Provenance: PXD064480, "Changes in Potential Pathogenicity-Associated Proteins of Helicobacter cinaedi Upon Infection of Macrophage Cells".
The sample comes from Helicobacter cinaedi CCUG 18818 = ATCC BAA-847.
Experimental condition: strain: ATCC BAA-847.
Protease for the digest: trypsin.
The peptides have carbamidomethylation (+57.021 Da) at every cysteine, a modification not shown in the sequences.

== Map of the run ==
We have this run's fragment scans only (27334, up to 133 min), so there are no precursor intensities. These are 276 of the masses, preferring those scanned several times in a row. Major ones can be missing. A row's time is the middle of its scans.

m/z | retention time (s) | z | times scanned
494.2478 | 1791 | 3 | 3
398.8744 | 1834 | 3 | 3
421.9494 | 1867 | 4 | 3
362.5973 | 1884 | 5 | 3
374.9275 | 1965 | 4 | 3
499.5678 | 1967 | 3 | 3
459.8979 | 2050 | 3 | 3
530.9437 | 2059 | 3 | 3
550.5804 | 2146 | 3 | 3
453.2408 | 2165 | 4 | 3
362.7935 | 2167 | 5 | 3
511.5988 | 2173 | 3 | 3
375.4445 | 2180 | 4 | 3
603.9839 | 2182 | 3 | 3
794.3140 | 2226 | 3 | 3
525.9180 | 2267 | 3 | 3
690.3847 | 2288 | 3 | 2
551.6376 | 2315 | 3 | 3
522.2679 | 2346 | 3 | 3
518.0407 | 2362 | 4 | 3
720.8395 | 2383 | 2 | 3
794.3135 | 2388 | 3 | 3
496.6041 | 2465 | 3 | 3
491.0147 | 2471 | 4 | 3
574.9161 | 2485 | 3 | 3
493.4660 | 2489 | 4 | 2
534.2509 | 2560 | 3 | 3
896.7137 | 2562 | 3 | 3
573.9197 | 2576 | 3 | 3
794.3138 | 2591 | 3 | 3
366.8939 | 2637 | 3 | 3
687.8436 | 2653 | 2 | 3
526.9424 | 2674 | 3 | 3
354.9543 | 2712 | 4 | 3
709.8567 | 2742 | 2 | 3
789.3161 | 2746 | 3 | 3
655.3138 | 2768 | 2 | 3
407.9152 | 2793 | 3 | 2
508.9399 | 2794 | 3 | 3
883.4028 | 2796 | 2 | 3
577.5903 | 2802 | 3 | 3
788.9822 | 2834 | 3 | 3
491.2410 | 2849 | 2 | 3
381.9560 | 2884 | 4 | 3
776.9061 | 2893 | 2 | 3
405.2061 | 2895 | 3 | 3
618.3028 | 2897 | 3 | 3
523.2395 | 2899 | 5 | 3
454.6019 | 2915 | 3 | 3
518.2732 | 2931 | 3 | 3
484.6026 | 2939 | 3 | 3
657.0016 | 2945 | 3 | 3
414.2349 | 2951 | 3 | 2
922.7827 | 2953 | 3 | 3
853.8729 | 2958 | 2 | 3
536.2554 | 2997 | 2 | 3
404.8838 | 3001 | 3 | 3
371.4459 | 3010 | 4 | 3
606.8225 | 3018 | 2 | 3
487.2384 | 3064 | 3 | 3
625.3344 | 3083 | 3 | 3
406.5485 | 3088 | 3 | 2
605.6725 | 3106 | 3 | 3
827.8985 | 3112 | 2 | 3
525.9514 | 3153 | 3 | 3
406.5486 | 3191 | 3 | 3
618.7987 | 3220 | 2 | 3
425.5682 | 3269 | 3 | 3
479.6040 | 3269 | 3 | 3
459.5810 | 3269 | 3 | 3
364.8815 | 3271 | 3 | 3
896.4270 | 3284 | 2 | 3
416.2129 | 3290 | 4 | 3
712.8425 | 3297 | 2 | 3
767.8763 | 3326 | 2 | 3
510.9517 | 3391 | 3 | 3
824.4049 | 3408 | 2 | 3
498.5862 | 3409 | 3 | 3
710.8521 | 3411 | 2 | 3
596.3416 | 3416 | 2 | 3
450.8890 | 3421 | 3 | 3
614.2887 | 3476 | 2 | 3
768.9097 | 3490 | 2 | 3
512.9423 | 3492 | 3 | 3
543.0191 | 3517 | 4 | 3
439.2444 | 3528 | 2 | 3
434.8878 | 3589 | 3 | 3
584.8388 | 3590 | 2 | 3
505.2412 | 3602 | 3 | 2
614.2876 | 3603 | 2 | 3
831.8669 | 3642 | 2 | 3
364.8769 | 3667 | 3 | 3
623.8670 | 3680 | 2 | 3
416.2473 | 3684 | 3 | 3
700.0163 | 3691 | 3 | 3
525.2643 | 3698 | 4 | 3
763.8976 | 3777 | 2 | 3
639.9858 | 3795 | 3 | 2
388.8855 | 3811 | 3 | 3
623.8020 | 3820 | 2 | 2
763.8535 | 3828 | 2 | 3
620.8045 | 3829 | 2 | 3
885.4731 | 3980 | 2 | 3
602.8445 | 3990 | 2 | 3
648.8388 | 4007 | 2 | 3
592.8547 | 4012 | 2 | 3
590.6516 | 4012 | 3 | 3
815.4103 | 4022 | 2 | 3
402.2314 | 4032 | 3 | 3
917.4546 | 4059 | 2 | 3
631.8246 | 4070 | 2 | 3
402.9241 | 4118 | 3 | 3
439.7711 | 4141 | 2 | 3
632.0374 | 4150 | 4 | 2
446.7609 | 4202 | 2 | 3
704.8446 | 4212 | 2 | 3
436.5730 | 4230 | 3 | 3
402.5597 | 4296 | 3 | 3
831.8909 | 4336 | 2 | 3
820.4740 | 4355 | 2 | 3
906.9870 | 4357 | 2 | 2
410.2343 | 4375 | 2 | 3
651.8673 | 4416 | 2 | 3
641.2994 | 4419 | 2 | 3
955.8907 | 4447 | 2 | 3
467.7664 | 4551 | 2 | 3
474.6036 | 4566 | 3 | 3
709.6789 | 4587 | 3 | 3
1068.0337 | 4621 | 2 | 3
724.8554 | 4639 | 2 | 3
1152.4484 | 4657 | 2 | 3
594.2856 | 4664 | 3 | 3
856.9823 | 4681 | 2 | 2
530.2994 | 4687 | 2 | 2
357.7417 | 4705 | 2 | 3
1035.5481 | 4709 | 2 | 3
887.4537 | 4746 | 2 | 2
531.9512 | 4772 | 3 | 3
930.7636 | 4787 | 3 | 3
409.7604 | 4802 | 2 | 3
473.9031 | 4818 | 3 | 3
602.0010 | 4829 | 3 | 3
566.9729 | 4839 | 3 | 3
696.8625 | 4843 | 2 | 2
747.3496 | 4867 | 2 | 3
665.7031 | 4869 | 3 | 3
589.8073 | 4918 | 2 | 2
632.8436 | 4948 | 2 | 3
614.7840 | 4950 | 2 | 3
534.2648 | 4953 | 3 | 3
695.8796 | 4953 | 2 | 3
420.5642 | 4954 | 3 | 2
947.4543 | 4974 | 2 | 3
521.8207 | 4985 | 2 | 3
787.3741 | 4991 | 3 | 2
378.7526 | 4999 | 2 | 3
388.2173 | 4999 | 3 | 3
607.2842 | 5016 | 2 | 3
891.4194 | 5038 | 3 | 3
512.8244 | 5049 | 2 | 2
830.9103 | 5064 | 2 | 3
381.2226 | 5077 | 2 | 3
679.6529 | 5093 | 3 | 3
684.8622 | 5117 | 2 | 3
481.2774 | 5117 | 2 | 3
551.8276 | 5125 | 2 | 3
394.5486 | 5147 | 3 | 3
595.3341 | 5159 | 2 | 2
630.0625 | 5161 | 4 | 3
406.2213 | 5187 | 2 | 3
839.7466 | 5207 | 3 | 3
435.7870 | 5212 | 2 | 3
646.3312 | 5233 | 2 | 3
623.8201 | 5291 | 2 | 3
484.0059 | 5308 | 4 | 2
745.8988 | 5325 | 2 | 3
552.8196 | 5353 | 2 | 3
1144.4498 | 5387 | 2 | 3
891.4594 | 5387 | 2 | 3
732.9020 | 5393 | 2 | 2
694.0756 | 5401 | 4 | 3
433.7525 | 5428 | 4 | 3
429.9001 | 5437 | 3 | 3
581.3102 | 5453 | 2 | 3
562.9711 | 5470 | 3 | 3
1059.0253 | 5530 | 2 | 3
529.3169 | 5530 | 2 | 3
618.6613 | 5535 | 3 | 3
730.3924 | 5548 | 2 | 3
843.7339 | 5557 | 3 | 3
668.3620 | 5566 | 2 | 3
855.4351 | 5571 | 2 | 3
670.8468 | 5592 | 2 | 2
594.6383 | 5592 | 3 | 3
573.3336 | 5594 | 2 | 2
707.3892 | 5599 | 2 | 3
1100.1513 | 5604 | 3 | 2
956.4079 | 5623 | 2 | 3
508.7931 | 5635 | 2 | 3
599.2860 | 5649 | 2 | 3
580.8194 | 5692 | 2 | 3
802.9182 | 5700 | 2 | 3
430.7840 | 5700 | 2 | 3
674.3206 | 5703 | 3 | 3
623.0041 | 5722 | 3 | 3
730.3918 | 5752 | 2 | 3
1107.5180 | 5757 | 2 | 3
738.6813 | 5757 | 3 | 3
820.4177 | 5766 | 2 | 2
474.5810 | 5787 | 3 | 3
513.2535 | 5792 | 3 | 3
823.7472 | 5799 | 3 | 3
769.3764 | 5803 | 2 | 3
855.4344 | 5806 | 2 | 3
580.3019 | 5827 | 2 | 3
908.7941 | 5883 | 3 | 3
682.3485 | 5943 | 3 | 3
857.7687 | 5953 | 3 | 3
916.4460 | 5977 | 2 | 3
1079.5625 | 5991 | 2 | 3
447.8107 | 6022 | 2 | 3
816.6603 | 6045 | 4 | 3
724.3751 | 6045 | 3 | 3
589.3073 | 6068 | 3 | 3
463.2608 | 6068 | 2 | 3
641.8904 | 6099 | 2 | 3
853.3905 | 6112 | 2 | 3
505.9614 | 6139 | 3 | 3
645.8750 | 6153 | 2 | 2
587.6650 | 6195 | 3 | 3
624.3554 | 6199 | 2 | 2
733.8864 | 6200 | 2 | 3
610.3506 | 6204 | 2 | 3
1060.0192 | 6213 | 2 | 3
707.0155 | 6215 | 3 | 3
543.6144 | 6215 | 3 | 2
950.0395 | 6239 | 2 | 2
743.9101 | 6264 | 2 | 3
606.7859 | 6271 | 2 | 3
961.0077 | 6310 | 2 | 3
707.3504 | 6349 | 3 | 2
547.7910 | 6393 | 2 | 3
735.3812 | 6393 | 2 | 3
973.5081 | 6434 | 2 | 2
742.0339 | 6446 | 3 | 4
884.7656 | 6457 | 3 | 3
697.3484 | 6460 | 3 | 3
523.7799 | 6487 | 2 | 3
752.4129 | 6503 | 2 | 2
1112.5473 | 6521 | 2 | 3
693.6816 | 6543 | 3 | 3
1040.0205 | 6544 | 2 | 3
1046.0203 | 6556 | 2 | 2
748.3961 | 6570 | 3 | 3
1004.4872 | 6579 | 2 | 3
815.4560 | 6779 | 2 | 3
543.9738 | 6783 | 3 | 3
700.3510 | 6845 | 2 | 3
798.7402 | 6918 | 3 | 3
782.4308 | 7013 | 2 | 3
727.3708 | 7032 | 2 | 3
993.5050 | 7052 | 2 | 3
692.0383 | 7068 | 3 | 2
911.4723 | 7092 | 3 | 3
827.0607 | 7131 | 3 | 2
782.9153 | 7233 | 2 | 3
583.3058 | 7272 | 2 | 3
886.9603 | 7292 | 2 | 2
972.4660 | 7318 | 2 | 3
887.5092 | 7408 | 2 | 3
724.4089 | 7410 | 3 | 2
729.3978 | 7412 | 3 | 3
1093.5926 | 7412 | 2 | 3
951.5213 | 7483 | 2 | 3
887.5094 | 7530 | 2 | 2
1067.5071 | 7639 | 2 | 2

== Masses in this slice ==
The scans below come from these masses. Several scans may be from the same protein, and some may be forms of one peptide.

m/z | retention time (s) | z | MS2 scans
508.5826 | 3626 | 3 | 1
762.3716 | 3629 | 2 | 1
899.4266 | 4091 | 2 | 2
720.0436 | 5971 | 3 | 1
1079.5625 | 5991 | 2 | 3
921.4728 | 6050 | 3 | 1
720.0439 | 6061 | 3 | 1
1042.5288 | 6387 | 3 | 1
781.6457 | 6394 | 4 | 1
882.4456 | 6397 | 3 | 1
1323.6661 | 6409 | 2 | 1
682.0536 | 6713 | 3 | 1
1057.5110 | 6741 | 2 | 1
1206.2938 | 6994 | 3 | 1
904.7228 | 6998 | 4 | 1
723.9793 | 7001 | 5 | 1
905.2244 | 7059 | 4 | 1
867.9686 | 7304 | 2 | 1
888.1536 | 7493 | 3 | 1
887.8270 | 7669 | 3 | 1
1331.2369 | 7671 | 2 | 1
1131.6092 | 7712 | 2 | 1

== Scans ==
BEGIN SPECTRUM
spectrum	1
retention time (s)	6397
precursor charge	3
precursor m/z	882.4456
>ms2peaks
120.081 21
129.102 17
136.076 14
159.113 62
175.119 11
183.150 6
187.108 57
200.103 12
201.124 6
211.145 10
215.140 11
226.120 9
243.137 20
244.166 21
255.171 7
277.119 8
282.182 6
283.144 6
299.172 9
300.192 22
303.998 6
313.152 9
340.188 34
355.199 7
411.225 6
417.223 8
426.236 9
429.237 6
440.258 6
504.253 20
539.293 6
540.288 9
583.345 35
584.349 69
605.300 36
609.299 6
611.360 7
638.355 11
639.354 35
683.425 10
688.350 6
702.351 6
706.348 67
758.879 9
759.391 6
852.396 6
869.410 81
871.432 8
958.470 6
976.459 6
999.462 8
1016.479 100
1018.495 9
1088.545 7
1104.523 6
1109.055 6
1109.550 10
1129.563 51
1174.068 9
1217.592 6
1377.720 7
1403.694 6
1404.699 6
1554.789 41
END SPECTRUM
Peptide candidates:
1. SVLEGSFENKPTNILFYTTSNQR: 99%
Source protein: ATP/GTP-binding protein (HCCG_00212, A0ABN0B820)
Peak labels: imm. F = 120.081, imm. Y = 136.076, a2+ = 159.113, y1+ = 175.119, b2+ = 187.108, internal-FE = 277.119, b3-H2O+ = 282.182, b3+ = 300.192, internal-PTN = 313.152, b4-H2O+ = 411.225, y3+ = 417.223, internal-PTNI = 426.236, b4+ = 429.237, y4+ = 504.253, y5+ = 605.300, b13++ = 702.351, y6+ = 706.348, b14++ = 758.879, y7+ = 869.410, y8-NH3+ = 999.462, y8+ = 1016.479, y19++ = 1109.055, y19++ iso1 = 1109.550, y9+ = 1129.563, b13+ = 1403.694, b13+ iso1 = 1404.699, y13+ = 1554.789

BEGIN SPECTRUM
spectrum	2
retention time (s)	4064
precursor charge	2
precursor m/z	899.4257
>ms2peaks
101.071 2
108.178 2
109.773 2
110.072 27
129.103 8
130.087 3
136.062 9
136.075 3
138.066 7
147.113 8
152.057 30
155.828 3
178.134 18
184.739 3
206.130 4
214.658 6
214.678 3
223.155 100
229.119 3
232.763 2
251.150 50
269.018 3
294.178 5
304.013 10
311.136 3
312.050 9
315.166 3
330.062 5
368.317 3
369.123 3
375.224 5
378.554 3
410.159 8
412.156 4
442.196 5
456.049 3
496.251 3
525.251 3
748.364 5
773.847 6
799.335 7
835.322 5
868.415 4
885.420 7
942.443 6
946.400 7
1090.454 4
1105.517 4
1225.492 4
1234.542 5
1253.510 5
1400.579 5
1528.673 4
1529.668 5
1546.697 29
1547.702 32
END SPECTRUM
Peptide candidates:
1. HIPSQEYGHFSGYFK picked at isotope +1: 99%
Source protein: ATP/GTP-binding protein (HCCG_00212, A0ABN0B820)
Peak labels: imm. Q = 101.071, imm. H = 110.072, y1-H2O+ = 129.103, y1-NH3+ = 130.087, imm. Y = 136.075, y1+ = 147.113, a2+ = 223.155, b2+ = 251.150, y2+ = 294.178, internal-YF = 311.136, y4-H2O+ = 496.251, b9++ = 525.251, y6+ = 748.364, y13++ = 773.847, y7-NH3+ = 868.415, y7+ = 885.420, y8+ = 942.443, y9+ = 1105.517, y10+ = 1234.542, y13-H2O+ = 1528.673, y13-NH3+ = 1529.668, y13+ = 1546.697, y13+ iso1 = 1547.702

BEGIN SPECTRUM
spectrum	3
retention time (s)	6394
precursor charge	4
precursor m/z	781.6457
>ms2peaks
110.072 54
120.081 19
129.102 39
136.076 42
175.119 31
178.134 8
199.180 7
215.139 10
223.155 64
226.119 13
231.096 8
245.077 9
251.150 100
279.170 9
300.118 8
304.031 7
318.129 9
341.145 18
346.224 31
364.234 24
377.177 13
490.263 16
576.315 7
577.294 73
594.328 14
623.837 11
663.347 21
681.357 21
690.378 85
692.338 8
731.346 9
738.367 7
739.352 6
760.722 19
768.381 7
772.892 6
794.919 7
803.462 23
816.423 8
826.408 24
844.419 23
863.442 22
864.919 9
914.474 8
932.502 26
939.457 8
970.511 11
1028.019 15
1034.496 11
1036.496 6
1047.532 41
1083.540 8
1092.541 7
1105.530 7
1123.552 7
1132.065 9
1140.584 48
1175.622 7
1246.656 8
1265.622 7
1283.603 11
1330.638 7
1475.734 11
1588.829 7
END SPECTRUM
Peptide candidates:
1. HLITESYPQDTLHLNDAKDEILSLSDR: 99%
Source protein: ATP/GTP-binding protein (HCCG_00212, A0ABN0B820)
Peak labels: imm. H = 110.072, imm. Y = 136.076, y1+ = 175.119, internal-IT = 215.139, a2+ = 223.155, internal-PQ = 226.119, internal-TE = 231.096, internal-DE = 245.077, b2+ = 251.150, internal-TES-H2O = 300.118, internal-TES = 318.129, internal-PQD = 341.145, b3-H2O+ = 346.224, b3+ = 364.234, y3+ = 377.177, y4+ = 490.263, b5-H2O+ = 576.315, y5+ = 577.294, b5+ = 594.328, y11++ = 623.837, b6-H2O+ = 663.347, b6+ = 681.357, y6+ = 690.378, internal-PQDTLH = 692.338, y13++ = 738.367, y20+++ = 760.722, b13++ = 768.381, y14++ = 794.919, y7+ = 803.462, a7+ = 816.423, b7-H2O+ = 826.408, b7+ = 844.419, y15++ = 863.442, y8+ = 932.502, b16++ = 939.457, y17++ = 970.511, y18++ = 1028.019, y9+ = 1047.532, y19-NH3++ = 1083.540, y20-NH3++ = 1132.065, y20++ = 1140.584, y10+ = 1175.622, y11+ = 1246.656, y22++ = 1265.622, y13+ = 1475.734, y14+ = 1588.829

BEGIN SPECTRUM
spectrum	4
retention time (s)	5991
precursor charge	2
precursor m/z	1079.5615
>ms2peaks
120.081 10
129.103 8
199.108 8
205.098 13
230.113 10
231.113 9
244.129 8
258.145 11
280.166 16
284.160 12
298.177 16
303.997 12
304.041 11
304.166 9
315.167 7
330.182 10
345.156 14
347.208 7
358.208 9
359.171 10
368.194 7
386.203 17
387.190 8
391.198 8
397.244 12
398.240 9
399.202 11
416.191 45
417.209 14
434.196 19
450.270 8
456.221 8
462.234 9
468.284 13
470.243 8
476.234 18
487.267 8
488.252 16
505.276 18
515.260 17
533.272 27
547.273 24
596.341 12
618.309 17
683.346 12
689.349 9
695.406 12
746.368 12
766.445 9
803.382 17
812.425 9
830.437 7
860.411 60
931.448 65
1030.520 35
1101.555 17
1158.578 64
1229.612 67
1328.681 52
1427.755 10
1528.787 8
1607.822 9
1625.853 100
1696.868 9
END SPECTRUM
Peptide candidates:
1. FGVSAAPTVVAGAVAGGGAAAAEEK: 99%
Source protein: Large ribosomal subunit protein bL12 (rplL, A0AAI8MNQ1)
Peak labels: imm. F = 120.081, y1-H2O+ = 129.103, internal-PT = 199.108, b2+ = 205.098, internal-SAA = 230.113, internal-GVS = 244.129, y2-H2O+ = 258.145, internal-PTV-H2O = 280.166, internal-PTV = 298.177, b3+ = 304.166, internal-GVSA = 315.167, y3-H2O+ = 387.190, b4+ = 391.198, internal-PTVV = 397.244, b5+ = 462.234, internal-PTVVA = 468.284, y4+ = 476.234, a6+ = 505.276, b6-H2O+ = 515.260, b6+ = 533.272, y5+ = 547.273, y6+ = 618.309, y7+ = 689.349, y8+ = 746.368, y9+ = 803.382, b9-H2O+ = 812.425, b9+ = 830.437, y10+ = 860.411, y11+ = 931.448, y12+ = 1030.520, y13+ = 1101.555, y14+ = 1158.578, y15+ = 1229.612, y16+ = 1328.681, y17+ = 1427.755, y18+ = 1528.787, y19+ = 1625.853

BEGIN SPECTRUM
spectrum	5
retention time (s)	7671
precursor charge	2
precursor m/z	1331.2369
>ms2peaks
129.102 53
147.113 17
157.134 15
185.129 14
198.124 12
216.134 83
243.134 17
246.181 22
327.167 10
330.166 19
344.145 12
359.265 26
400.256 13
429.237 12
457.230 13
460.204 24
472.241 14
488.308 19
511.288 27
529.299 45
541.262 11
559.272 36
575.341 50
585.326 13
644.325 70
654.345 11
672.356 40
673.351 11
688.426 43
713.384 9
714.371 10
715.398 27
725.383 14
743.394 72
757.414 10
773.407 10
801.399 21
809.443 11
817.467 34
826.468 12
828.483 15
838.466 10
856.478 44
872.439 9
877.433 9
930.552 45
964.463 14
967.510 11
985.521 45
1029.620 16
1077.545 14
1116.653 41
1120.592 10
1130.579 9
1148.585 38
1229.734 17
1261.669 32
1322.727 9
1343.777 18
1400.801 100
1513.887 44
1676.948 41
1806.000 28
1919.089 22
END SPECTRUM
Peptide candidates:
1. AISKEDVLEYIGNLSVLELSELVK: 99%
Source protein: Large ribosomal subunit protein bL12 (rplL, A0AAI8MNQ1)
Peak labels: y1-H2O+ = 129.102, y1+ = 147.113, a2+ = 157.134, b2+ = 185.129, internal-SK-H2O = 198.124, internal-SK = 216.134, internal-LE = 243.134, y2+ = 246.181, internal-ELS = 330.166, internal-EDV = 344.145, y3+ = 359.265, b4+ = 400.256, internal-SVLE = 429.237, internal-EDVL = 457.230, internal-SKED = 460.204, internal-KEDV = 472.241, y4+ = 488.308, b5-H2O+ = 511.288, b5+ = 529.299, y5+ = 575.341, b6+ = 644.325, y6+ = 688.426, a7+ = 715.398, b7-H2O+ = 725.383, b7+ = 743.394, b14++ = 773.407, y7+ = 817.467, a8+ = 828.483, b8-H2O+ = 838.466, b8+ = 856.478, y8+ = 930.552, b9-H2O+ = 967.510, b9+ = 985.521, y9+ = 1029.620, y10+ = 1116.653, a10+ = 1120.592, b10-H2O+ = 1130.579, b10+ = 1148.585, y11+ = 1229.734, b11+ = 1261.669, p-NH3++ = 1322.727, y12+ = 1343.777, y13+ = 1400.801, y14+ = 1513.887, y15+ = 1676.948, y16+ = 1806.000, y17+ = 1919.089

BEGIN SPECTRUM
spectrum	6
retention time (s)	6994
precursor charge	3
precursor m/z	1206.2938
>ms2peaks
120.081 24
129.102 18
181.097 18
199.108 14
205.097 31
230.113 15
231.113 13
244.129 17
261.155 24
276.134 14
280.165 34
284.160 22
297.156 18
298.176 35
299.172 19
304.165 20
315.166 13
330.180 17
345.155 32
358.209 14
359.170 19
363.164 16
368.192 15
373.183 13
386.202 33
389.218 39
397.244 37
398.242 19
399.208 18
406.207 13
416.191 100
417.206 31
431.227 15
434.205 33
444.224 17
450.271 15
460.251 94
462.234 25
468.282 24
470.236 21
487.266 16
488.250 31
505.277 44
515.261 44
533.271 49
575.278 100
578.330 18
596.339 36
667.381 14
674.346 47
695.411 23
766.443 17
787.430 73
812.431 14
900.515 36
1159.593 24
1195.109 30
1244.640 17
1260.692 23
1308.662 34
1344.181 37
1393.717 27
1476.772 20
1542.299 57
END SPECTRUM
Peptide candidates:
1. FGVSAAPTVVAGAVAGGGAAAAEEKTDFNVILVDAGANK picked at isotope +1: 99%
Source protein: Large ribosomal subunit protein bL12 (rplL, A0AAI8MNQ1)
Peak labels: imm. F = 120.081, y1-H2O+ = 129.102, internal-PT-H2O = 181.097, internal-PT = 199.108, b2+ = 205.097, internal-SAA = 230.113, y2-NH3+ = 244.129, y2+ = 261.155, internal-PTV-H2O = 280.165, internal-PTV = 298.176, internal-VAGA = 299.172, b3+ = 304.165, y3-NH3+ = 315.166, b4-H2O+ = 373.183, y4+ = 389.218, internal-PTVV = 397.244, b5-H2O+ = 444.224, y5+ = 460.251, b5+ = 462.234, internal-PTVVA = 468.282, a6+ = 505.277, b6-H2O+ = 515.261, b6+ = 533.271, y6+ = 575.278, y7+ = 674.346, y8+ = 787.430, b9-H2O+ = 812.431, y9+ = 900.515, y24++ = 1159.593, y25++ = 1195.109, y26++ = 1244.640, y12+ = 1260.692, y28++ = 1308.662, y29++ = 1344.181, y30++ = 1393.717, y14+ = 1476.772, y33++ = 1542.299

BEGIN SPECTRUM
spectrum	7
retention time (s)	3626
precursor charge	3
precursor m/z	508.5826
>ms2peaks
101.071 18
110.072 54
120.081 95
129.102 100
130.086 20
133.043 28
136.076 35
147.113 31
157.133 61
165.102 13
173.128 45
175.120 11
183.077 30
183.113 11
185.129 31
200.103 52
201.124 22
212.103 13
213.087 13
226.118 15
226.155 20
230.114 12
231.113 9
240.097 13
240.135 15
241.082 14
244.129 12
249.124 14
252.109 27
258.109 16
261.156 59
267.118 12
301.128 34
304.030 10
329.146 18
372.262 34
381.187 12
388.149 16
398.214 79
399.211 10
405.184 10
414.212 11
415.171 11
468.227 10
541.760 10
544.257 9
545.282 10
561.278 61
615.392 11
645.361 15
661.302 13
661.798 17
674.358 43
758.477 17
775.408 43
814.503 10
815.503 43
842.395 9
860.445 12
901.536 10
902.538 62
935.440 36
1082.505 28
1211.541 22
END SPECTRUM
Peptide candidates:
1. IAQEFCTLYHNK: 99%
Source protein: ATP/GTP-binding protein (HCCG_00212, A0ABN0B820)
Peak labels: imm. Q = 101.071, imm. H = 110.072, imm. F = 120.081, y1-H2O+ = 129.102, y1-NH3+ = 130.086, imm. C(cam) = 133.043, imm. Y = 136.076, y1+ = 147.113, a2+ = 157.133, b2+ = 185.129, internal-AQ = 200.103, internal-QE-CO = 230.114, internal-QE-H2O = 240.097, y2-NH3+ = 244.129, internal-HN = 252.109, internal-QE = 258.109, y2+ = 261.156, internal-YH = 301.128, internal-AQE = 329.146, y3-NH3+ = 381.187, y3+ = 398.214, internal-LYH = 414.212, internal-YHN = 415.171, y7++ = 468.227, y8++ = 541.760, y4-NH3+ = 544.257, y4+ = 561.278, y10-H2O++ = 661.302, y10-NH3++ = 661.798, y5+ = 674.358, y6+ = 775.408, y7+ = 935.440, y8+ = 1082.505, y9+ = 1211.541

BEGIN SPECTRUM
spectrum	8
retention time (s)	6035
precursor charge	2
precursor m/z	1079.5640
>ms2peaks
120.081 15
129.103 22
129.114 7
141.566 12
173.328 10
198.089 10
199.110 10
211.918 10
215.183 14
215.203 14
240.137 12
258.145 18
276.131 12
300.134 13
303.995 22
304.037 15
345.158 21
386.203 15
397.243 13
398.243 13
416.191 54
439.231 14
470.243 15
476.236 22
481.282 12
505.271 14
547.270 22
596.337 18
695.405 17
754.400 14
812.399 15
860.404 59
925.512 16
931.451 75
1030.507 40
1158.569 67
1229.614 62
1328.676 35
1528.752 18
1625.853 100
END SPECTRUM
Same precursor as scan 4. The peaks in common include scan 4's y5+, y10+, y11+, y12+, y14+, y15+, y16+ and y19+.
Peptide candidates:
1. FGVSAAPTVVAGAVAGGGAAAAEEK: 90%
Source protein: Large ribosomal subunit protein bL12 (rplL, A0AAI8MNQ1)
Peak labels: imm. F = 120.081, y1-H2O+ = 129.103, y2-H2O+ = 258.145, internal-PTVV = 397.243, y4+ = 476.236, y5+ = 547.270, y10+ = 860.404, y11+ = 931.451, y12+ = 1030.507, y14+ = 1158.569, y15+ = 1229.614, y16+ = 1328.676, y19+ = 1625.853

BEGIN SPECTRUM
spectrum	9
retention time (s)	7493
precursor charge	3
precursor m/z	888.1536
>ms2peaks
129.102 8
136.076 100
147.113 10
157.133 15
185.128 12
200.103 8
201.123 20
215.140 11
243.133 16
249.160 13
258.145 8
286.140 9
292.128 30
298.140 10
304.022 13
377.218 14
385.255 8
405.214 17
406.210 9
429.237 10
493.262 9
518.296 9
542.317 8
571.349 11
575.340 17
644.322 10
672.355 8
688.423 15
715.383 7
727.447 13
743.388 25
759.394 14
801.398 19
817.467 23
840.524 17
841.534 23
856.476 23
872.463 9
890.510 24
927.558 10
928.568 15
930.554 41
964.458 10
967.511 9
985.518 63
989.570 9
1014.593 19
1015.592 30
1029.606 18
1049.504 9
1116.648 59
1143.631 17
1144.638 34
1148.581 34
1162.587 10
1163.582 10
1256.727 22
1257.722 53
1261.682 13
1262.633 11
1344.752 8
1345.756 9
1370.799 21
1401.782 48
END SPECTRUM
Compared with scan 5, the neutral mass is about 0.98 Da heavier. Shared peaks include scan 5's b9+, b10+, y1+, y5+, y6+, y7+, y8+ and y10+. Shifted by that mass: scan 5's y12+ to 1344.752, y13+ to 1401.782.
Peptide candidates:
1. AISKEDVLEYIGN(+0.98)LSVLELSELVK: 90%
Source protein: Large ribosomal subunit protein bL12 (rplL, A0AAI8MNQ1)
Peak labels: y1-H2O+ = 129.102, imm. Y = 136.076, y1+ = 147.113, a2+ = 157.133, b2+ = 185.128, internal-IS = 201.123, internal-LE-CO = 215.140, internal-LE = 243.133, internal-KE = 258.145, internal-IGN(+0.98) = 286.140, internal-SVLE = 429.237, b9++ = 493.262, y5+ = 575.340, b6+ = 644.322, y6+ = 688.423, b7+ = 743.388, y7+ = 817.467, b8+ = 856.476, y8+ = 930.554, b9-H2O+ = 967.511, b9+ = 985.518, y10+ = 1116.648, b10+ = 1148.581, y12+ = 1344.752, y12+ iso1 = 1345.756, y13+ = 1401.782

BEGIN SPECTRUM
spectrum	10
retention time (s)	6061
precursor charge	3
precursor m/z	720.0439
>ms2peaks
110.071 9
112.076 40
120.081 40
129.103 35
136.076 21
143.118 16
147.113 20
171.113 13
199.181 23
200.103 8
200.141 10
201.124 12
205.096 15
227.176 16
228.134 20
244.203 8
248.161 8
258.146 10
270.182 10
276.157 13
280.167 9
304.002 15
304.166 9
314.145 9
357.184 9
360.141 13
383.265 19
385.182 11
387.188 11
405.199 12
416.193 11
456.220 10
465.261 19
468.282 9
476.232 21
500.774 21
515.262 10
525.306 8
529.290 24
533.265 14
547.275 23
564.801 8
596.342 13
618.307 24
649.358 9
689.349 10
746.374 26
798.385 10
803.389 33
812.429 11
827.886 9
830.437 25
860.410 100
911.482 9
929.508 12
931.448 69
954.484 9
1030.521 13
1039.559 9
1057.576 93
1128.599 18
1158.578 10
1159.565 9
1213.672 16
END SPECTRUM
Same neutral mass as scan 4, at another charge. Recurring here: scan 4's y6+, y7+, y8+, y9+, y10+, y11+, y12+ and y14+.
Peptide candidates:
1. FGVSAAPTVVAGAVAGGGAAAAEEK: 99%
Source protein: Large ribosomal subunit protein bL12 (rplL, A0AAI8MNQ1)
Peak labels: imm. F = 120.081, y1-H2O+ = 129.103, internal-VA-CO = 143.118, y1+ = 147.113, internal-VA = 171.113, internal-AGA = 200.103, internal-TV = 201.124, b2+ = 205.096, internal-VAG = 228.134, y2-H2O+ = 258.146, internal-VVA = 270.182, y2+ = 276.157, b3+ = 304.166, y3-H2O+ = 387.188, y3+ = 405.199, internal-PTVVA = 468.282, y4+ = 476.232, b6-H2O+ = 515.262, internal-PTVVAG = 525.306, b6+ = 533.265, y5+ = 547.275, y6+ = 618.307, y7+ = 689.349, y8+ = 746.374, y9+ = 803.389, b9-H2O+ = 812.429, b9+ = 830.437, y10+ = 860.410, b10-H2O+ = 911.482, b10+ = 929.508, y11+ = 931.448, y12+ = 1030.521, b12-H2O+ = 1039.559, b12+ = 1057.576, b13+ = 1128.599, y14+ = 1158.578

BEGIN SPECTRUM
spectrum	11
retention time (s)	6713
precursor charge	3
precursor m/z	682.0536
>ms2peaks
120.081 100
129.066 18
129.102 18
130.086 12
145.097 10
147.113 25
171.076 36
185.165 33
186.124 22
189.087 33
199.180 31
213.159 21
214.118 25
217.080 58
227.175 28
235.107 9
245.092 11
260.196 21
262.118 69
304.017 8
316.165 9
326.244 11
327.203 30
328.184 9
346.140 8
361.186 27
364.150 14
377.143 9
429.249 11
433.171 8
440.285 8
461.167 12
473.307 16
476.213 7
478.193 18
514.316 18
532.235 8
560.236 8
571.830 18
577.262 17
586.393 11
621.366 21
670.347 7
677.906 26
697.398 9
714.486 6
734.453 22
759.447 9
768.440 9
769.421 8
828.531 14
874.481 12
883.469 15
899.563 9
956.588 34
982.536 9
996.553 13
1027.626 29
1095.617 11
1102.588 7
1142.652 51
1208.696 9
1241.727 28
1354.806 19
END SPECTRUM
Peptide candidates:
1. TDFNVILVDAGANKINVIK: 99%
Source protein: Large ribosomal subunit protein bL12 (rplL, A0AAI8MNQ1)
Peak labels: imm. F = 120.081, internal-AG = 129.066, y1-H2O+ = 129.102, y1-NH3+ = 130.086, y1+ = 147.113, internal-VI-CO = 185.165, internal-NV-CO = 186.124, a2+ = 189.087, internal-IL-CO = 199.180, internal-VI = 213.159, internal-NV = 214.118, b2+ = 217.080, internal-IL = 227.175, y2+ = 260.196, internal-FN = 262.118, internal-VIL = 326.244, internal-NVI = 327.203, internal-LVD = 328.184, b3-H2O+ = 346.140, internal-FNV = 361.186, b3+ = 364.150, internal-DFN = 377.143, internal-NVIL = 440.285, b4-NH3+ = 461.167, y4+ = 473.307, internal-DFNV = 476.213, b4+ = 478.193, y10++ = 514.316, b5-NH3+ = 560.236, y11++ = 571.830, b5+ = 577.262, y5+ = 586.393, y12++ = 621.366, y13++ = 677.906, y6+ = 714.486, y14++ = 734.453, y7+ = 828.531, y8+ = 899.563, y9+ = 956.588, y10+ = 1027.626, y11+ = 1142.652, y12+ = 1241.727, y13+ = 1354.806

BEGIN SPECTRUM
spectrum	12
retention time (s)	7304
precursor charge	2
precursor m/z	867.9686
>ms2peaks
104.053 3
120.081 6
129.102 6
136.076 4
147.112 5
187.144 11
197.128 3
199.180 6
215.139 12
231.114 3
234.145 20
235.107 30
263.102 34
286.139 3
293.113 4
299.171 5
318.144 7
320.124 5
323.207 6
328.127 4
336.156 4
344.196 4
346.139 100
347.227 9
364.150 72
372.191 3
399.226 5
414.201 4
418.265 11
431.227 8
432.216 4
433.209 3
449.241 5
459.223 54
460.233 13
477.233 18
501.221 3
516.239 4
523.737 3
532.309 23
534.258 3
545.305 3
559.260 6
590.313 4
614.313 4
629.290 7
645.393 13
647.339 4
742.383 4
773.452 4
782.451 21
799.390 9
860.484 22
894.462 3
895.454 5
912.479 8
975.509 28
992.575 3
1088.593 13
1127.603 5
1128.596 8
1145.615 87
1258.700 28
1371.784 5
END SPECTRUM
Peptide candidates:
1. DFTLIGLDSQLNALSK: 99%
Source protein: ATP/GTP-binding protein (HCCG_00212, A0ABN0B820)
Peak labels: imm. F = 120.081, y1-H2O+ = 129.102, y1+ = 147.112, internal-TL-CO = 187.144, internal-TL-H2O = 197.128, internal-TL = 215.139, y2+ = 234.145, a2+ = 235.107, b2+ = 263.102, internal-GLD = 286.139, internal-LNA = 299.171, a3+ = 336.156, b3-H2O+ = 346.139, y3+ = 347.227, b3+ = 364.150, internal-IGLD = 399.226, y4+ = 418.265, a4+ = 449.241, b4-H2O+ = 459.223, b4+ = 477.233, y5+ = 532.309, b5+ = 590.313, y6+ = 645.393, b6+ = 647.339, y7+ = 773.452, y8+ = 860.484, y9+ = 975.509, y10+ = 1088.593, y11-H2O+ = 1127.603, y11-NH3+ = 1128.596, y11+ = 1145.615, y12+ = 1258.700, y13+ = 1371.784

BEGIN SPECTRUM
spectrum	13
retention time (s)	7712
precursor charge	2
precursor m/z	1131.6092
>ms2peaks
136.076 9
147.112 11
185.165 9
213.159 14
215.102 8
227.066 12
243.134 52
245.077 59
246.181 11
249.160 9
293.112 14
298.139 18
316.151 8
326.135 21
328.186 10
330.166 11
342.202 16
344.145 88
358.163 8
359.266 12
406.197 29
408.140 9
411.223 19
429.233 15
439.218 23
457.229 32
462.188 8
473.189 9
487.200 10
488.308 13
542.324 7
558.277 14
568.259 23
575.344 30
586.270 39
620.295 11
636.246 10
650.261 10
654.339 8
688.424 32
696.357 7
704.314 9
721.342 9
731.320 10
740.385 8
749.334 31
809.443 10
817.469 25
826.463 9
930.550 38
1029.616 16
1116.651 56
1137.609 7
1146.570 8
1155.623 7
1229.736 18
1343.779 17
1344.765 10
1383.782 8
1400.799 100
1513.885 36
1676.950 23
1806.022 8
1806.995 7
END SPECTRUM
Against scan 5, this peptide measures about 399.26 Da lighter. Shared peaks include that scan's y8+, y9+, y10+, y11+, y12+, y13+, y14+ and y15+. Shifted by that mass: scan 5's b6+ to 245.077 (b2+ here), b7+ to 344.145 (b3+ here), b8+ to 457.229 (b4+ here), b9+ to 586.270 (b5+ here), b10+ to 749.334 (b6+ here).
Peptide candidates:
1. EDVLEYIGNLSVLELSELVK: 99%
Source protein: Large ribosomal subunit protein bL12 (rplL, A0AAI8MNQ1)
Peak labels: imm. Y = 136.076, y1+ = 147.112, internal-VL-CO = 185.165, internal-VL = 213.159, internal-DV = 215.102, b2-H2O+ = 227.066, internal-LE = 243.134, b2+ = 245.077, y2+ = 246.181, internal-EY = 293.112, a3+ = 316.151, b3-H2O+ = 326.135, internal-DVL = 328.186, internal-ELS = 330.166, internal-VLE = 342.202, b3+ = 344.145, y3+ = 359.266, internal-LEY = 406.197, a4+ = 429.233, b4-H2O+ = 439.218, b4+ = 457.229, y4+ = 488.308, a5+ = 558.277, b5-H2O+ = 568.259, y5+ = 575.344, b5+ = 586.270, y6+ = 688.424, a6+ = 721.342, b6-H2O+ = 731.320, b6+ = 749.334, y7+ = 817.469, y8+ = 930.550, y9+ = 1029.616, y10+ = 1116.651, b10+ = 1146.570, y11+ = 1229.736, y12+ = 1343.779, y13-NH3+ = 1383.782, y13+ = 1400.799, y14+ = 1513.885, y15+ = 1676.950

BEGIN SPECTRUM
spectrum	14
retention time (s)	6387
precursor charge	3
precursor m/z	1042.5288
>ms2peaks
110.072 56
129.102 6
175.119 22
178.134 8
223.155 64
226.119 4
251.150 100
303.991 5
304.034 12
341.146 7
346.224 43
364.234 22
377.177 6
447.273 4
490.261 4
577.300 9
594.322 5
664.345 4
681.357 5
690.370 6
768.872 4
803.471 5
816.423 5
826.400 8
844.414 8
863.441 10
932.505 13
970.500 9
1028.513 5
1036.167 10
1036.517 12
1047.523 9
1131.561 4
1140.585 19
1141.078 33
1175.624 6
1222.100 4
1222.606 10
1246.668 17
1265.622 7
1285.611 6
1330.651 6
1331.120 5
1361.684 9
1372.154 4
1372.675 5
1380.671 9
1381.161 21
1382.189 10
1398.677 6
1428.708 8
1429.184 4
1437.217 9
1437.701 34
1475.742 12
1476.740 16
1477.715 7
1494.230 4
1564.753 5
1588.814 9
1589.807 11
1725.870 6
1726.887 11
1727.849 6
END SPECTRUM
Peptide candidates:
1. HLITESYPQDTLHLNDAKDEILSLSDR picked at isotope +2: 99%
Source protein: ATP/GTP-binding protein (HCCG_00212, A0ABN0B820)
Peak labels: imm. H = 110.072, y1+ = 175.119, a2+ = 223.155, internal-PQ = 226.119, b2+ = 251.150, internal-PQD = 341.146, b3-H2O+ = 346.224, b3+ = 364.234, y3+ = 377.177, b4-H2O+ = 447.273, y4+ = 490.261, y5+ = 577.300, b5+ = 594.322, b6+ = 681.357, y6+ = 690.370, y7+ = 803.471, a7+ = 816.423, b7-H2O+ = 826.400, b7+ = 844.414, y15++ = 863.441, y8+ = 932.505, y17++ = 970.500, p-NH3+++ = 1036.167, y9+ = 1047.523, y20-H2O++ = 1131.561, y20++ = 1140.585, y20++ iso1 = 1141.078, y10+ = 1175.624, y21++ = 1222.100, y21++ iso1 = 1222.606, y11+ = 1246.668, y22++ = 1265.622, b11+ = 1285.611, y12+ = 1361.684, y24-NH3++ = 1372.154, y24++ = 1380.671, y24++ iso1 = 1381.161, b12+ = 1398.677, y25-NH3++ = 1428.708, y25++ = 1437.217, y13+ = 1475.742, y13+ iso1 = 1476.740, y14+ = 1588.814, y14+ iso1 = 1589.807, y15+ = 1725.870, y15+ iso1 = 1726.887

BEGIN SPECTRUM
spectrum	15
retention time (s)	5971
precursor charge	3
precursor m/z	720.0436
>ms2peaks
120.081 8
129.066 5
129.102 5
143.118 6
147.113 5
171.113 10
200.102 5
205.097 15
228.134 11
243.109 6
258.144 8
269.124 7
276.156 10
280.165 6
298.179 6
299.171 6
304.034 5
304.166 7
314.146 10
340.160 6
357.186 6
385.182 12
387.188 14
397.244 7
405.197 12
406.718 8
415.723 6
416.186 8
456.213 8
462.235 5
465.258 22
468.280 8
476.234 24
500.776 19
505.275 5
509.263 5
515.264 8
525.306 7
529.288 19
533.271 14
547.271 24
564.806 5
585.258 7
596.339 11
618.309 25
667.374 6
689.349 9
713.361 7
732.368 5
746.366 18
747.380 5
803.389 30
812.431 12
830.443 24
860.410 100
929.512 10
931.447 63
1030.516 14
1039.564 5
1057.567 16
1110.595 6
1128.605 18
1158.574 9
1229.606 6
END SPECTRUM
The same neutral mass as scan 4, in a different charge state and at about the same time. The peaks in common include that scan's y7+, y8+, y9+, y10+, y11+, y12+, y14+ and y15+.
Peptide candidates:
1. FGVSAAPTVVAGAVAGGGAAAAEEK: 99%
Source protein: Large ribosomal subunit protein bL12 (rplL, A0AAI8MNQ1)
Peak labels: imm. F = 120.081, internal-AG = 129.066, y1-H2O+ = 129.102, internal-VA-CO = 143.118, y1+ = 147.113, internal-VA = 171.113, internal-AGA = 200.102, b2+ = 205.097, internal-VAG = 228.134, internal-AGGG = 243.109, y2-H2O+ = 258.144, y2+ = 276.156, internal-PTV-H2O = 280.165, internal-PTV = 298.179, internal-VAGA = 299.171, b3+ = 304.166, y3-H2O+ = 387.188, internal-PTVV = 397.244, y3+ = 405.197, b5+ = 462.235, internal-PTVVA = 468.280, y4+ = 476.234, a6+ = 505.275, b6-H2O+ = 515.264, internal-PTVVAG = 525.306, b6+ = 533.271, y5+ = 547.271, y6+ = 618.309, y7+ = 689.349, b8-H2O+ = 713.361, y8+ = 746.366, y9+ = 803.389, b9-H2O+ = 812.431, b9+ = 830.443, y10+ = 860.410, b10+ = 929.512, y11+ = 931.447, y12+ = 1030.516, b12-H2O+ = 1039.564, b12+ = 1057.567, b13-H2O+ = 1110.595, b13+ = 1128.605, y14+ = 1158.574, y15+ = 1229.606

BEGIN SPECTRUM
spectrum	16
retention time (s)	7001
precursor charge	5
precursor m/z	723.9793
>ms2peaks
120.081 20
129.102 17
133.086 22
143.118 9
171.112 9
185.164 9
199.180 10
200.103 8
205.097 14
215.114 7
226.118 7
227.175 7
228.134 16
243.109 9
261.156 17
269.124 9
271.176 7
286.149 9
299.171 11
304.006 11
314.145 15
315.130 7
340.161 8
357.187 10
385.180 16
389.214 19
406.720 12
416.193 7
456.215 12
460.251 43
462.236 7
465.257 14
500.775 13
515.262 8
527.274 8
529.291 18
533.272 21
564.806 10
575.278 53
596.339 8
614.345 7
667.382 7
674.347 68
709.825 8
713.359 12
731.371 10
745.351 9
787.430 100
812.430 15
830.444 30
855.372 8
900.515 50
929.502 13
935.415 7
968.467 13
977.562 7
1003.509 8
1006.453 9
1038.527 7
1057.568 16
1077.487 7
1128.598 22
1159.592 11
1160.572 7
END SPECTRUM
Relative to scan 10, the neutral mass is about 1457.75 Da heavier. Shared peaks include that scan's b2+, b6+, b9+, b10+, b12+ and b13+.
Peptide candidates:
1. FGVSAAPTVVAGAVAGGGAAAAEEKTDFNVILVDAGANK: 90%
Source protein: Large ribosomal subunit protein bL12 (rplL, A0AAI8MNQ1)
Peak labels: imm. F = 120.081, y1-H2O+ = 129.102, internal-VA-CO = 143.118, internal-VA = 171.112, internal-IL-CO = 199.180, internal-AGA = 200.103, b2+ = 205.097, internal-IL = 227.175, internal-VAG = 228.134, internal-GAN = 243.109, y2+ = 261.156, internal-VAGA = 299.171, internal-AGAN = 314.145, internal-DAGA = 315.130, y4+ = 389.214, y5+ = 460.251, b5+ = 462.236, b6-H2O+ = 515.262, b6+ = 533.272, y6+ = 575.278, y7+ = 674.347, b8-H2O+ = 713.359, b8+ = 731.371, y8+ = 787.430, b9-H2O+ = 812.430, b9+ = 830.444, y9+ = 900.515, b10+ = 929.502, y20++ = 1038.527, b12+ = 1057.568, b13+ = 1128.598, y24++ = 1159.592

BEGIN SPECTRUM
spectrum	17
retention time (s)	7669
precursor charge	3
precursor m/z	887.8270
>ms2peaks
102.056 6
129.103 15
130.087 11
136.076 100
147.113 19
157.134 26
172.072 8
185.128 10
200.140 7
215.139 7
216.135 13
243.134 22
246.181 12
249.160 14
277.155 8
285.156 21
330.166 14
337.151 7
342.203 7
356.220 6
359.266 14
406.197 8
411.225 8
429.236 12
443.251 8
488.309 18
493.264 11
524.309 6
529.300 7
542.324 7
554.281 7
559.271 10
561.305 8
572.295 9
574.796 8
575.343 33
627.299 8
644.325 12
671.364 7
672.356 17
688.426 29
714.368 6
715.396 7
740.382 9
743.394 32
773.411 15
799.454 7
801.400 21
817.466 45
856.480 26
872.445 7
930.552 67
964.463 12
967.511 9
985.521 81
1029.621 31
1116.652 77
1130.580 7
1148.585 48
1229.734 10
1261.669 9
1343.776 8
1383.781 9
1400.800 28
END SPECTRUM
The same neutral mass as scan 5, in a different charge state and at about the same time. The peaks in common include that scan's y6+, y7+, y8+, y9+, y10+, y11+, y12+ and y13+.
Peptide candidates:
1. AISKEDVLEYIGNLSVLELSELVK: 99%
Source protein: Large ribosomal subunit protein bL12 (rplL, A0AAI8MNQ1)
Peak labels: imm. E = 102.056, y1-H2O+ = 129.103, y1-NH3+ = 130.087, imm. Y = 136.076, y1+ = 147.113, a2+ = 157.134, internal-GN = 172.072, b2+ = 185.128, internal-LE-CO = 215.139, internal-SK = 216.135, internal-LE = 243.134, y2+ = 246.181, internal-YI-CO = 249.160, internal-YI = 277.155, internal-IGN = 285.156, internal-ELS = 330.166, internal-VLE = 342.203, internal-LEL = 356.220, y3+ = 359.266, internal-LEY = 406.197, internal-SVLE = 429.236, internal-LELS = 443.251, y4+ = 488.309, b9++ = 493.264, b5+ = 529.300, b10++ = 574.796, y5+ = 575.343, b6-NH3+ = 627.299, b6+ = 644.325, y6+ = 688.426, a7+ = 715.396, b7+ = 743.394, b14++ = 773.411, y7-H2O+ = 799.454, y7+ = 817.466, b8+ = 856.480, y8+ = 930.552, b9-H2O+ = 967.511, b9+ = 985.521, y9+ = 1029.621, y10+ = 1116.652, b10-H2O+ = 1130.580, b10+ = 1148.585, y11+ = 1229.734, b11+ = 1261.669, y12+ = 1343.776, y13-NH3+ = 1383.781, y13+ = 1400.800

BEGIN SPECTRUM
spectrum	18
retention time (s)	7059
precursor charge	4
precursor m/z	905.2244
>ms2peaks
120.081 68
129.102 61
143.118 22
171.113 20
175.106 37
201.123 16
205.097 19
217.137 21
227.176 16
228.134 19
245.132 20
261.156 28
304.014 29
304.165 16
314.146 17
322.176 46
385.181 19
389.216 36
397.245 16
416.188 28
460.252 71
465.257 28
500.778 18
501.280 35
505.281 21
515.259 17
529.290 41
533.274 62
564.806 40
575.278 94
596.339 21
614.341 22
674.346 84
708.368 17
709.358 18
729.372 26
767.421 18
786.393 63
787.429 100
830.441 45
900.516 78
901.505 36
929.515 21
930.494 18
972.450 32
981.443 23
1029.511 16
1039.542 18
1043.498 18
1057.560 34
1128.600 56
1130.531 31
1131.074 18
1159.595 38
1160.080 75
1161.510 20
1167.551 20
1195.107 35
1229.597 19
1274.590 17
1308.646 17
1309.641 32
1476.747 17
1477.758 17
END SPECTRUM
Peptide candidates:
1. FGVSAAPTVVAGAVAGGGAAAAEEKTDFNVILVDAGANK picked at isotope +2: 99%
Source protein: Large ribosomal subunit protein bL12 (rplL, A0AAI8MNQ1)
Peak labels: imm. F = 120.081, y1-H2O+ = 129.102, internal-VA-CO = 143.118, internal-VA = 171.113, internal-TV = 201.123, b2+ = 205.097, internal-IL = 227.176, internal-VAG = 228.134, y2+ = 261.156, b3+ = 304.165, internal-AGAN = 314.146, y4+ = 389.216, internal-PTVV = 397.245, y5+ = 460.252, a6+ = 505.281, b6-H2O+ = 515.259, b6+ = 533.274, y6+ = 575.278, y7+ = 674.346, y8+ = 787.429, b9+ = 830.441, y9+ = 900.516, b10+ = 929.515, b12-H2O+ = 1039.542, b12+ = 1057.560, b13+ = 1128.600, y23++ = 1131.074, y24++ = 1159.595, y25++ = 1195.107

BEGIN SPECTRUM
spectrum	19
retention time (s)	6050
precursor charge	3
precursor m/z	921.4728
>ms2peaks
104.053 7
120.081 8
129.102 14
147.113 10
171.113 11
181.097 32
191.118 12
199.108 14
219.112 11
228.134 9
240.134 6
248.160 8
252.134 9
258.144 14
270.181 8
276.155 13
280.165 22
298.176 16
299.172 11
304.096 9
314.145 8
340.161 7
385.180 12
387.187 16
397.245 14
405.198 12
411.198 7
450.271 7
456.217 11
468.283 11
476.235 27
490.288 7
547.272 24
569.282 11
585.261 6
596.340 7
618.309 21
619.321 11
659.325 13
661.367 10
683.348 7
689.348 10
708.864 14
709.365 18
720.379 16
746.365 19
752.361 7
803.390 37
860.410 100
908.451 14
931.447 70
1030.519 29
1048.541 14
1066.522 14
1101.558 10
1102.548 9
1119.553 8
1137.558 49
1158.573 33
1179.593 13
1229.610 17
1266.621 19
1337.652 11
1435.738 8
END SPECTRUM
Relative to scan 8, this peptide measures about 604.28 Da heavier. The peaks in common include that scan's y4+, y5+, y10+, y11+, y12+, y14+ and y15+.
Peptide candidates:
1. AFEEKFGVSAAPTVVAGAVAGGGAAAAEEK: 99%
Source protein: Large ribosomal subunit protein bL12 (rplL, A0AAI8MNQ1)
Peak labels: imm. F = 120.081, y1-H2O+ = 129.102, y1+ = 147.113, internal-VA = 171.113, internal-PT-H2O = 181.097, a2+ = 191.118, internal-PT = 199.108, b2+ = 219.112, internal-VAG = 228.134, internal-AAP = 240.134, y2-H2O+ = 258.144, internal-VVA = 270.181, y2+ = 276.155, internal-PTV-H2O = 280.165, internal-PTV = 298.176, internal-VAGA = 299.172, y3-H2O+ = 387.187, internal-PTVV = 397.245, y3+ = 405.198, internal-PTVVA = 468.283, y4+ = 476.235, y5+ = 547.272, b11++ = 569.282, y6+ = 618.309, b13-H2O++ = 659.325, y7+ = 689.348, b14-H2O++ = 708.864, b14-H2O++ iso1 = 709.365, y8+ = 746.365, b6+ = 752.361, y9+ = 803.390, y10+ = 860.410, b8+ = 908.451, y11+ = 931.447, y12+ = 1030.519, b10+ = 1066.522, y13+ = 1101.558, b11-H2O+ = 1119.553, b11+ = 1137.558, y14+ = 1158.573, y15+ = 1229.610
Apparently also in the isolation window: SDMGDASMQSITEEITK (2+, m/z 921.91): y2+ = 248.160, y4+ = 490.288, y6+ = 720.379, y10+ = 1179.593, y11+ = 1266.621, y12+ = 1337.652

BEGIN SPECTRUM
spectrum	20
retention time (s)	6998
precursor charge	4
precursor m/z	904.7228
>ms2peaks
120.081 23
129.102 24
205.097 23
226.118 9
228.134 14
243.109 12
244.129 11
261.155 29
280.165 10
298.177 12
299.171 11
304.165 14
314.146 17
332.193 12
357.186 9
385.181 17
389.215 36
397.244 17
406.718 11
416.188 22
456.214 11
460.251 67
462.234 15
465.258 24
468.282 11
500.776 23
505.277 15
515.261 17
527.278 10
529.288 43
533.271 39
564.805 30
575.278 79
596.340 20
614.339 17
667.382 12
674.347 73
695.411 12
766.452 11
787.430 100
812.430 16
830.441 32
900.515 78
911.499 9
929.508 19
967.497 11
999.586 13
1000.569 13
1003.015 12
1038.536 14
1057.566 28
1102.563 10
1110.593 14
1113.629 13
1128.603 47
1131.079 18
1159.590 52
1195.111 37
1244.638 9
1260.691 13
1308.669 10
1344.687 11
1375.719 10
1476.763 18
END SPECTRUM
Same neutral mass as scan 16, in a different charge state and at about the same time. Recurring here: that scan's y4+, y5+, y6+, y7+, y8+, y9+, y20++ and y24++.
Peptide candidates:
1. FGVSAAPTVVAGAVAGGGAAAAEEKTDFNVILVDAGANK: 99%
Source protein: Large ribosomal subunit protein bL12 (rplL, A0AAI8MNQ1)
Peak labels: imm. F = 120.081, y1-H2O+ = 129.102, b2+ = 205.097, internal-VAG = 228.134, internal-GAN = 243.109, y2-NH3+ = 244.129, y2+ = 261.155, internal-PTV-H2O = 280.165, internal-PTV = 298.177, internal-VAGA = 299.171, b3+ = 304.165, internal-AGAN = 314.146, y3+ = 332.193, y4+ = 389.215, internal-PTVV = 397.244, y5+ = 460.251, b5+ = 462.234, internal-PTVVA = 468.282, a6+ = 505.277, b6-H2O+ = 515.261, b6+ = 533.271, y6+ = 575.278, y7+ = 674.347, y8+ = 787.430, b9-H2O+ = 812.430, b9+ = 830.441, y9+ = 900.515, b10-H2O+ = 911.499, b10+ = 929.508, y18++ = 967.497, y10+ = 999.586, y19++ = 1003.015, y20++ = 1038.536, b12+ = 1057.566, y22++ = 1102.563, b13-H2O+ = 1110.593, y11+ = 1113.629, b13+ = 1128.603, y23++ = 1131.079, y24++ = 1159.590, y25++ = 1195.111, y26++ = 1244.638, y12+ = 1260.691, y28++ = 1308.669, y13+ = 1375.719, y14+ = 1476.763

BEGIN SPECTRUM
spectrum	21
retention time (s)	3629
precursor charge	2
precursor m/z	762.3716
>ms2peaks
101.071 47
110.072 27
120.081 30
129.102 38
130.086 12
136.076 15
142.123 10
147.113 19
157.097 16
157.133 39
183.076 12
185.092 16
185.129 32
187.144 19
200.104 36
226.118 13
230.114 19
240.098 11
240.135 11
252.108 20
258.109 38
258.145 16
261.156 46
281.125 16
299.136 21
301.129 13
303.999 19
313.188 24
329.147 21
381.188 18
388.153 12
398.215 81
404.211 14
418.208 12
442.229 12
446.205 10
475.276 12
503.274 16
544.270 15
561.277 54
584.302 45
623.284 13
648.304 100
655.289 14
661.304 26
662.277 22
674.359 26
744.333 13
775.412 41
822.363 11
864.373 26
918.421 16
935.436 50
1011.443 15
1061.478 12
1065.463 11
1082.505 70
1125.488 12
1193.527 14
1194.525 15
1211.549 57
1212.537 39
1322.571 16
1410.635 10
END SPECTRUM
The same neutral mass as scan 7, at another charge and at about the same time. Recurring here: scan 7's y2+, y3+, y4+, y5+, y6+, y7+, y8+ and y9+.
Peptide candidates:
1. IAQEFCTLYHNK: 99%
Source protein: ATP/GTP-binding protein (HCCG_00212, A0ABN0B820)
Peak labels: imm. Q = 101.071, imm. H = 110.072, imm. F = 120.081, y1-H2O+ = 129.102, y1-NH3+ = 130.086, imm. Y = 136.076, y1+ = 147.113, a2+ = 157.133, b2+ = 185.129, internal-AQ = 200.104, internal-QE-CO = 230.114, internal-QE-H2O = 240.098, internal-HN = 252.108, internal-QE = 258.109, y2+ = 261.156, internal-YH = 301.129, b3+ = 313.188, internal-AQE = 329.147, y3-NH3+ = 381.188, y3+ = 398.215, b4+ = 442.229, y4+ = 561.277, b10-H2O++ = 623.284, y10-H2O++ = 661.304, y5+ = 674.359, y6+ = 775.412, y7-NH3+ = 918.421, y7+ = 935.436, y8+ = 1082.505, y9-H2O+ = 1193.527, y9-NH3+ = 1194.525, y9+ = 1211.549, y10-NH3+ = 1322.571, y11+ = 1410.635
Apparently also in the isolation window: LTPSNFTDPM(+15.99)QEK (2+, m/z 762.35): y3+ = 404.211, y5+ = 648.304, y7+ = 864.373, y8+ = 1011.443, y9+ = 1125.488

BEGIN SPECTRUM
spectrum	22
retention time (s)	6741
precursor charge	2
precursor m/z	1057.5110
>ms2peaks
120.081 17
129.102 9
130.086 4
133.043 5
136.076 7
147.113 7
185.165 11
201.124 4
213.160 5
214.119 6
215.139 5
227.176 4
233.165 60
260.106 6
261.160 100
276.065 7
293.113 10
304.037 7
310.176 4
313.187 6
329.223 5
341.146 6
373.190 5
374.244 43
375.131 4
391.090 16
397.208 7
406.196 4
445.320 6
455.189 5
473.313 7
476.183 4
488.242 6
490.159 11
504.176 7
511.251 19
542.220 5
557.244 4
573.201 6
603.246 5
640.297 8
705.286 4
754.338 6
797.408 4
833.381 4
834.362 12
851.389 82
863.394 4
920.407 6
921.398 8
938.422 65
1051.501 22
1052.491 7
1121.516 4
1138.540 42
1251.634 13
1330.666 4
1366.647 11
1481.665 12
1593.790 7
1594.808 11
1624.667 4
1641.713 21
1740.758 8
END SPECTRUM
Peptide candidates:
1. FIIVCDDLSLSPNENSYK: 99%
Source protein: ATP/GTP-binding protein (HCCG_00212, A0ABN0B820)
Peak labels: imm. F = 120.081, y1-H2O+ = 129.102, y1-NH3+ = 130.086, imm. C(cam) = 133.043, imm. Y = 136.076, y1+ = 147.113, internal-IV-CO = 185.165, internal-LS = 201.124, internal-IV = 213.160, internal-II = 227.176, a2+ = 233.165, internal-VC = 260.106, b2+ = 261.160, internal-CD = 276.065, y2+ = 310.176, internal-PNE = 341.146, internal-IVC = 373.190, b3+ = 374.244, internal-VCD = 375.131, internal-CDD = 391.090, y3+ = 397.208, a4+ = 445.320, internal-PNEN = 455.189, b4+ = 473.313, internal-VCDD = 490.159, internal-CDDL = 504.176, y4+ = 511.251, internal-PNENS = 542.220, y5+ = 640.297, internal-PNENSY = 705.286, y6+ = 754.338, y7-H2O+ = 833.381, y7-NH3+ = 834.362, y7+ = 851.389, b7+ = 863.394, y8-H2O+ = 920.407, y8-NH3+ = 921.398, y8+ = 938.422, y9+ = 1051.501, y10-NH3+ = 1121.516, y10+ = 1138.540, y11+ = 1251.634, y12+ = 1366.647, y13+ = 1481.665, y14-NH3+ = 1624.667, y14+ = 1641.713, y15+ = 1740.758

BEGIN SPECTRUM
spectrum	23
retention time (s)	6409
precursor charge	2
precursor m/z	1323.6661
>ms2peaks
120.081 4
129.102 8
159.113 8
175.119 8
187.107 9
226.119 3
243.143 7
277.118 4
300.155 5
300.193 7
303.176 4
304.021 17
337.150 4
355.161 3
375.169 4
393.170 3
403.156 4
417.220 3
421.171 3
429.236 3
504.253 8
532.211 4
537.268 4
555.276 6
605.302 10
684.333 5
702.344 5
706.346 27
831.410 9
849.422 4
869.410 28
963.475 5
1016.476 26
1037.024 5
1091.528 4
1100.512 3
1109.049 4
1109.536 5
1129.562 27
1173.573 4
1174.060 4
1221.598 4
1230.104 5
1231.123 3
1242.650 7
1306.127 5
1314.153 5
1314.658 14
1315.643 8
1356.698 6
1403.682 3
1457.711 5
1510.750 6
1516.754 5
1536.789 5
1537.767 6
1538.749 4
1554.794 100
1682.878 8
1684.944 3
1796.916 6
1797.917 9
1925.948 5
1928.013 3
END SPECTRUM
Peptide candidates:
1. SVLEGSFENKPTNILFYTTSNQR picked at isotope +1: 99%
Source protein: ATP/GTP-binding protein (HCCG_00212, A0ABN0B820)
Peak labels: imm. F = 120.081, a2+ = 159.113, y1+ = 175.119, b2+ = 187.107, internal-NK = 243.143, internal-FE = 277.118, internal-LEG = 300.155, b3+ = 300.193, y2+ = 303.176, y3+ = 417.220, internal-EGSF = 421.171, b4+ = 429.236, y4+ = 504.253, b6-H2O+ = 555.276, y5+ = 605.302, b13++ = 702.344, y6+ = 706.346, y7+ = 869.410, y16++ = 963.475, y8+ = 1016.476, y17++ = 1037.024, b10+ = 1091.528, y19++ = 1109.049, y9+ = 1129.562, y20++ = 1173.573, y21-NH3++ = 1221.598, y21++ = 1230.104, y10+ = 1242.650, p-H2O++ = 1314.153, p-NH3++ = 1314.658, y11+ = 1356.698, b13+ = 1403.682, y12+ = 1457.711, b14+ = 1516.754, y13-H2O+ = 1536.789, y13-NH3+ = 1537.767, y13+ = 1554.794, y14+ = 1682.878, y15+ = 1796.916, y15+ iso1 = 1797.917, y16+ = 1925.948

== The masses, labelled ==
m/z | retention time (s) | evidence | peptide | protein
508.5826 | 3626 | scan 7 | IAQEFCTLYHNK | ATP/GTP-binding protein (A0ABN0B820)
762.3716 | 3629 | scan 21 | IAQEFCTLYHNK | ATP/GTP-binding protein (A0ABN0B820)
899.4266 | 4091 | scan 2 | HIPSQEYGHFSGYFK picked at isotope +1 | ATP/GTP-binding protein (A0ABN0B820)
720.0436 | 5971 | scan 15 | FGVSAAPTVVAGAVAGGGAAAAEEK | rplL
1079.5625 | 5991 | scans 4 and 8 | FGVSAAPTVVAGAVAGGGAAAAEEK | rplL
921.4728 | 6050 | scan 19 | AFEEKFGVSAAPTVVAGAVAGGGAAAAEEK | rplL
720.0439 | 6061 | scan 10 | FGVSAAPTVVAGAVAGGGAAAAEEK | rplL
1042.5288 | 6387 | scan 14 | HLITESYPQDTLHLNDAKDEILSLSDR picked at isotope +2 | ATP/GTP-binding protein (A0ABN0B820)
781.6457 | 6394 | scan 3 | HLITESYPQDTLHLNDAKDEILSLSDR | ATP/GTP-binding protein (A0ABN0B820)
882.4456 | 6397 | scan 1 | SVLEGSFENKPTNILFYTTSNQR | ATP/GTP-binding protein (A0ABN0B820)
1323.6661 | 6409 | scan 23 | SVLEGSFENKPTNILFYTTSNQR picked at isotope +1 | ATP/GTP-binding protein (A0ABN0B820)
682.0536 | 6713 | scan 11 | TDFNVILVDAGANKINVIK | rplL
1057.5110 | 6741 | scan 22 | FIIVCDDLSLSPNENSYK | ATP/GTP-binding protein (A0ABN0B820)
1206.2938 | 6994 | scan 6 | FGVSAAPTVVAGAVAGGGAAAAEEKTDFNVILVDAGANK picked at isotope +1 | rplL
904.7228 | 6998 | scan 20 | FGVSAAPTVVAGAVAGGGAAAAEEKTDFNVILVDAGANK | rplL
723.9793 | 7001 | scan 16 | FGVSAAPTVVAGAVAGGGAAAAEEKTDFNVILVDAGANK | rplL
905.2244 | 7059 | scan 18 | FGVSAAPTVVAGAVAGGGAAAAEEKTDFNVILVDAGANK picked at isotope +2 | rplL
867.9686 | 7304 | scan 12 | DFTLIGLDSQLNALSK | ATP/GTP-binding protein (A0ABN0B820)
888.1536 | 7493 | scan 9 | AISKEDVLEYIGN(+0.98)LSVLELSELVK | rplL
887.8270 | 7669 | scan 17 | AISKEDVLEYIGNLSVLELSELVK | rplL
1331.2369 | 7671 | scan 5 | AISKEDVLEYIGNLSVLELSELVK | rplL
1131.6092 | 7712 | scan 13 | EDVLEYIGNLSVLELSELVK | rplL

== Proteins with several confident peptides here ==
- Scans 1, 2, 3, 7, 12, 14, 21, 22 and 23: 6 peptides of ATP/GTP-binding protein (HCCG_00212, A0ABN0B820). These scans cover residues 26-40, 48-63, 132-149, 153-202 and 251-262 of its 264 residues.
- Scans 4, 5, 6, 8, 9, 10, 11, 13, 15, 16, 17, 18, 19 and 20: 6 peptides of Large ribosomal subunit protein bL12 (rplL, A0AAI8MNQ1). These scans cover residues 2-74 of its 124 residues.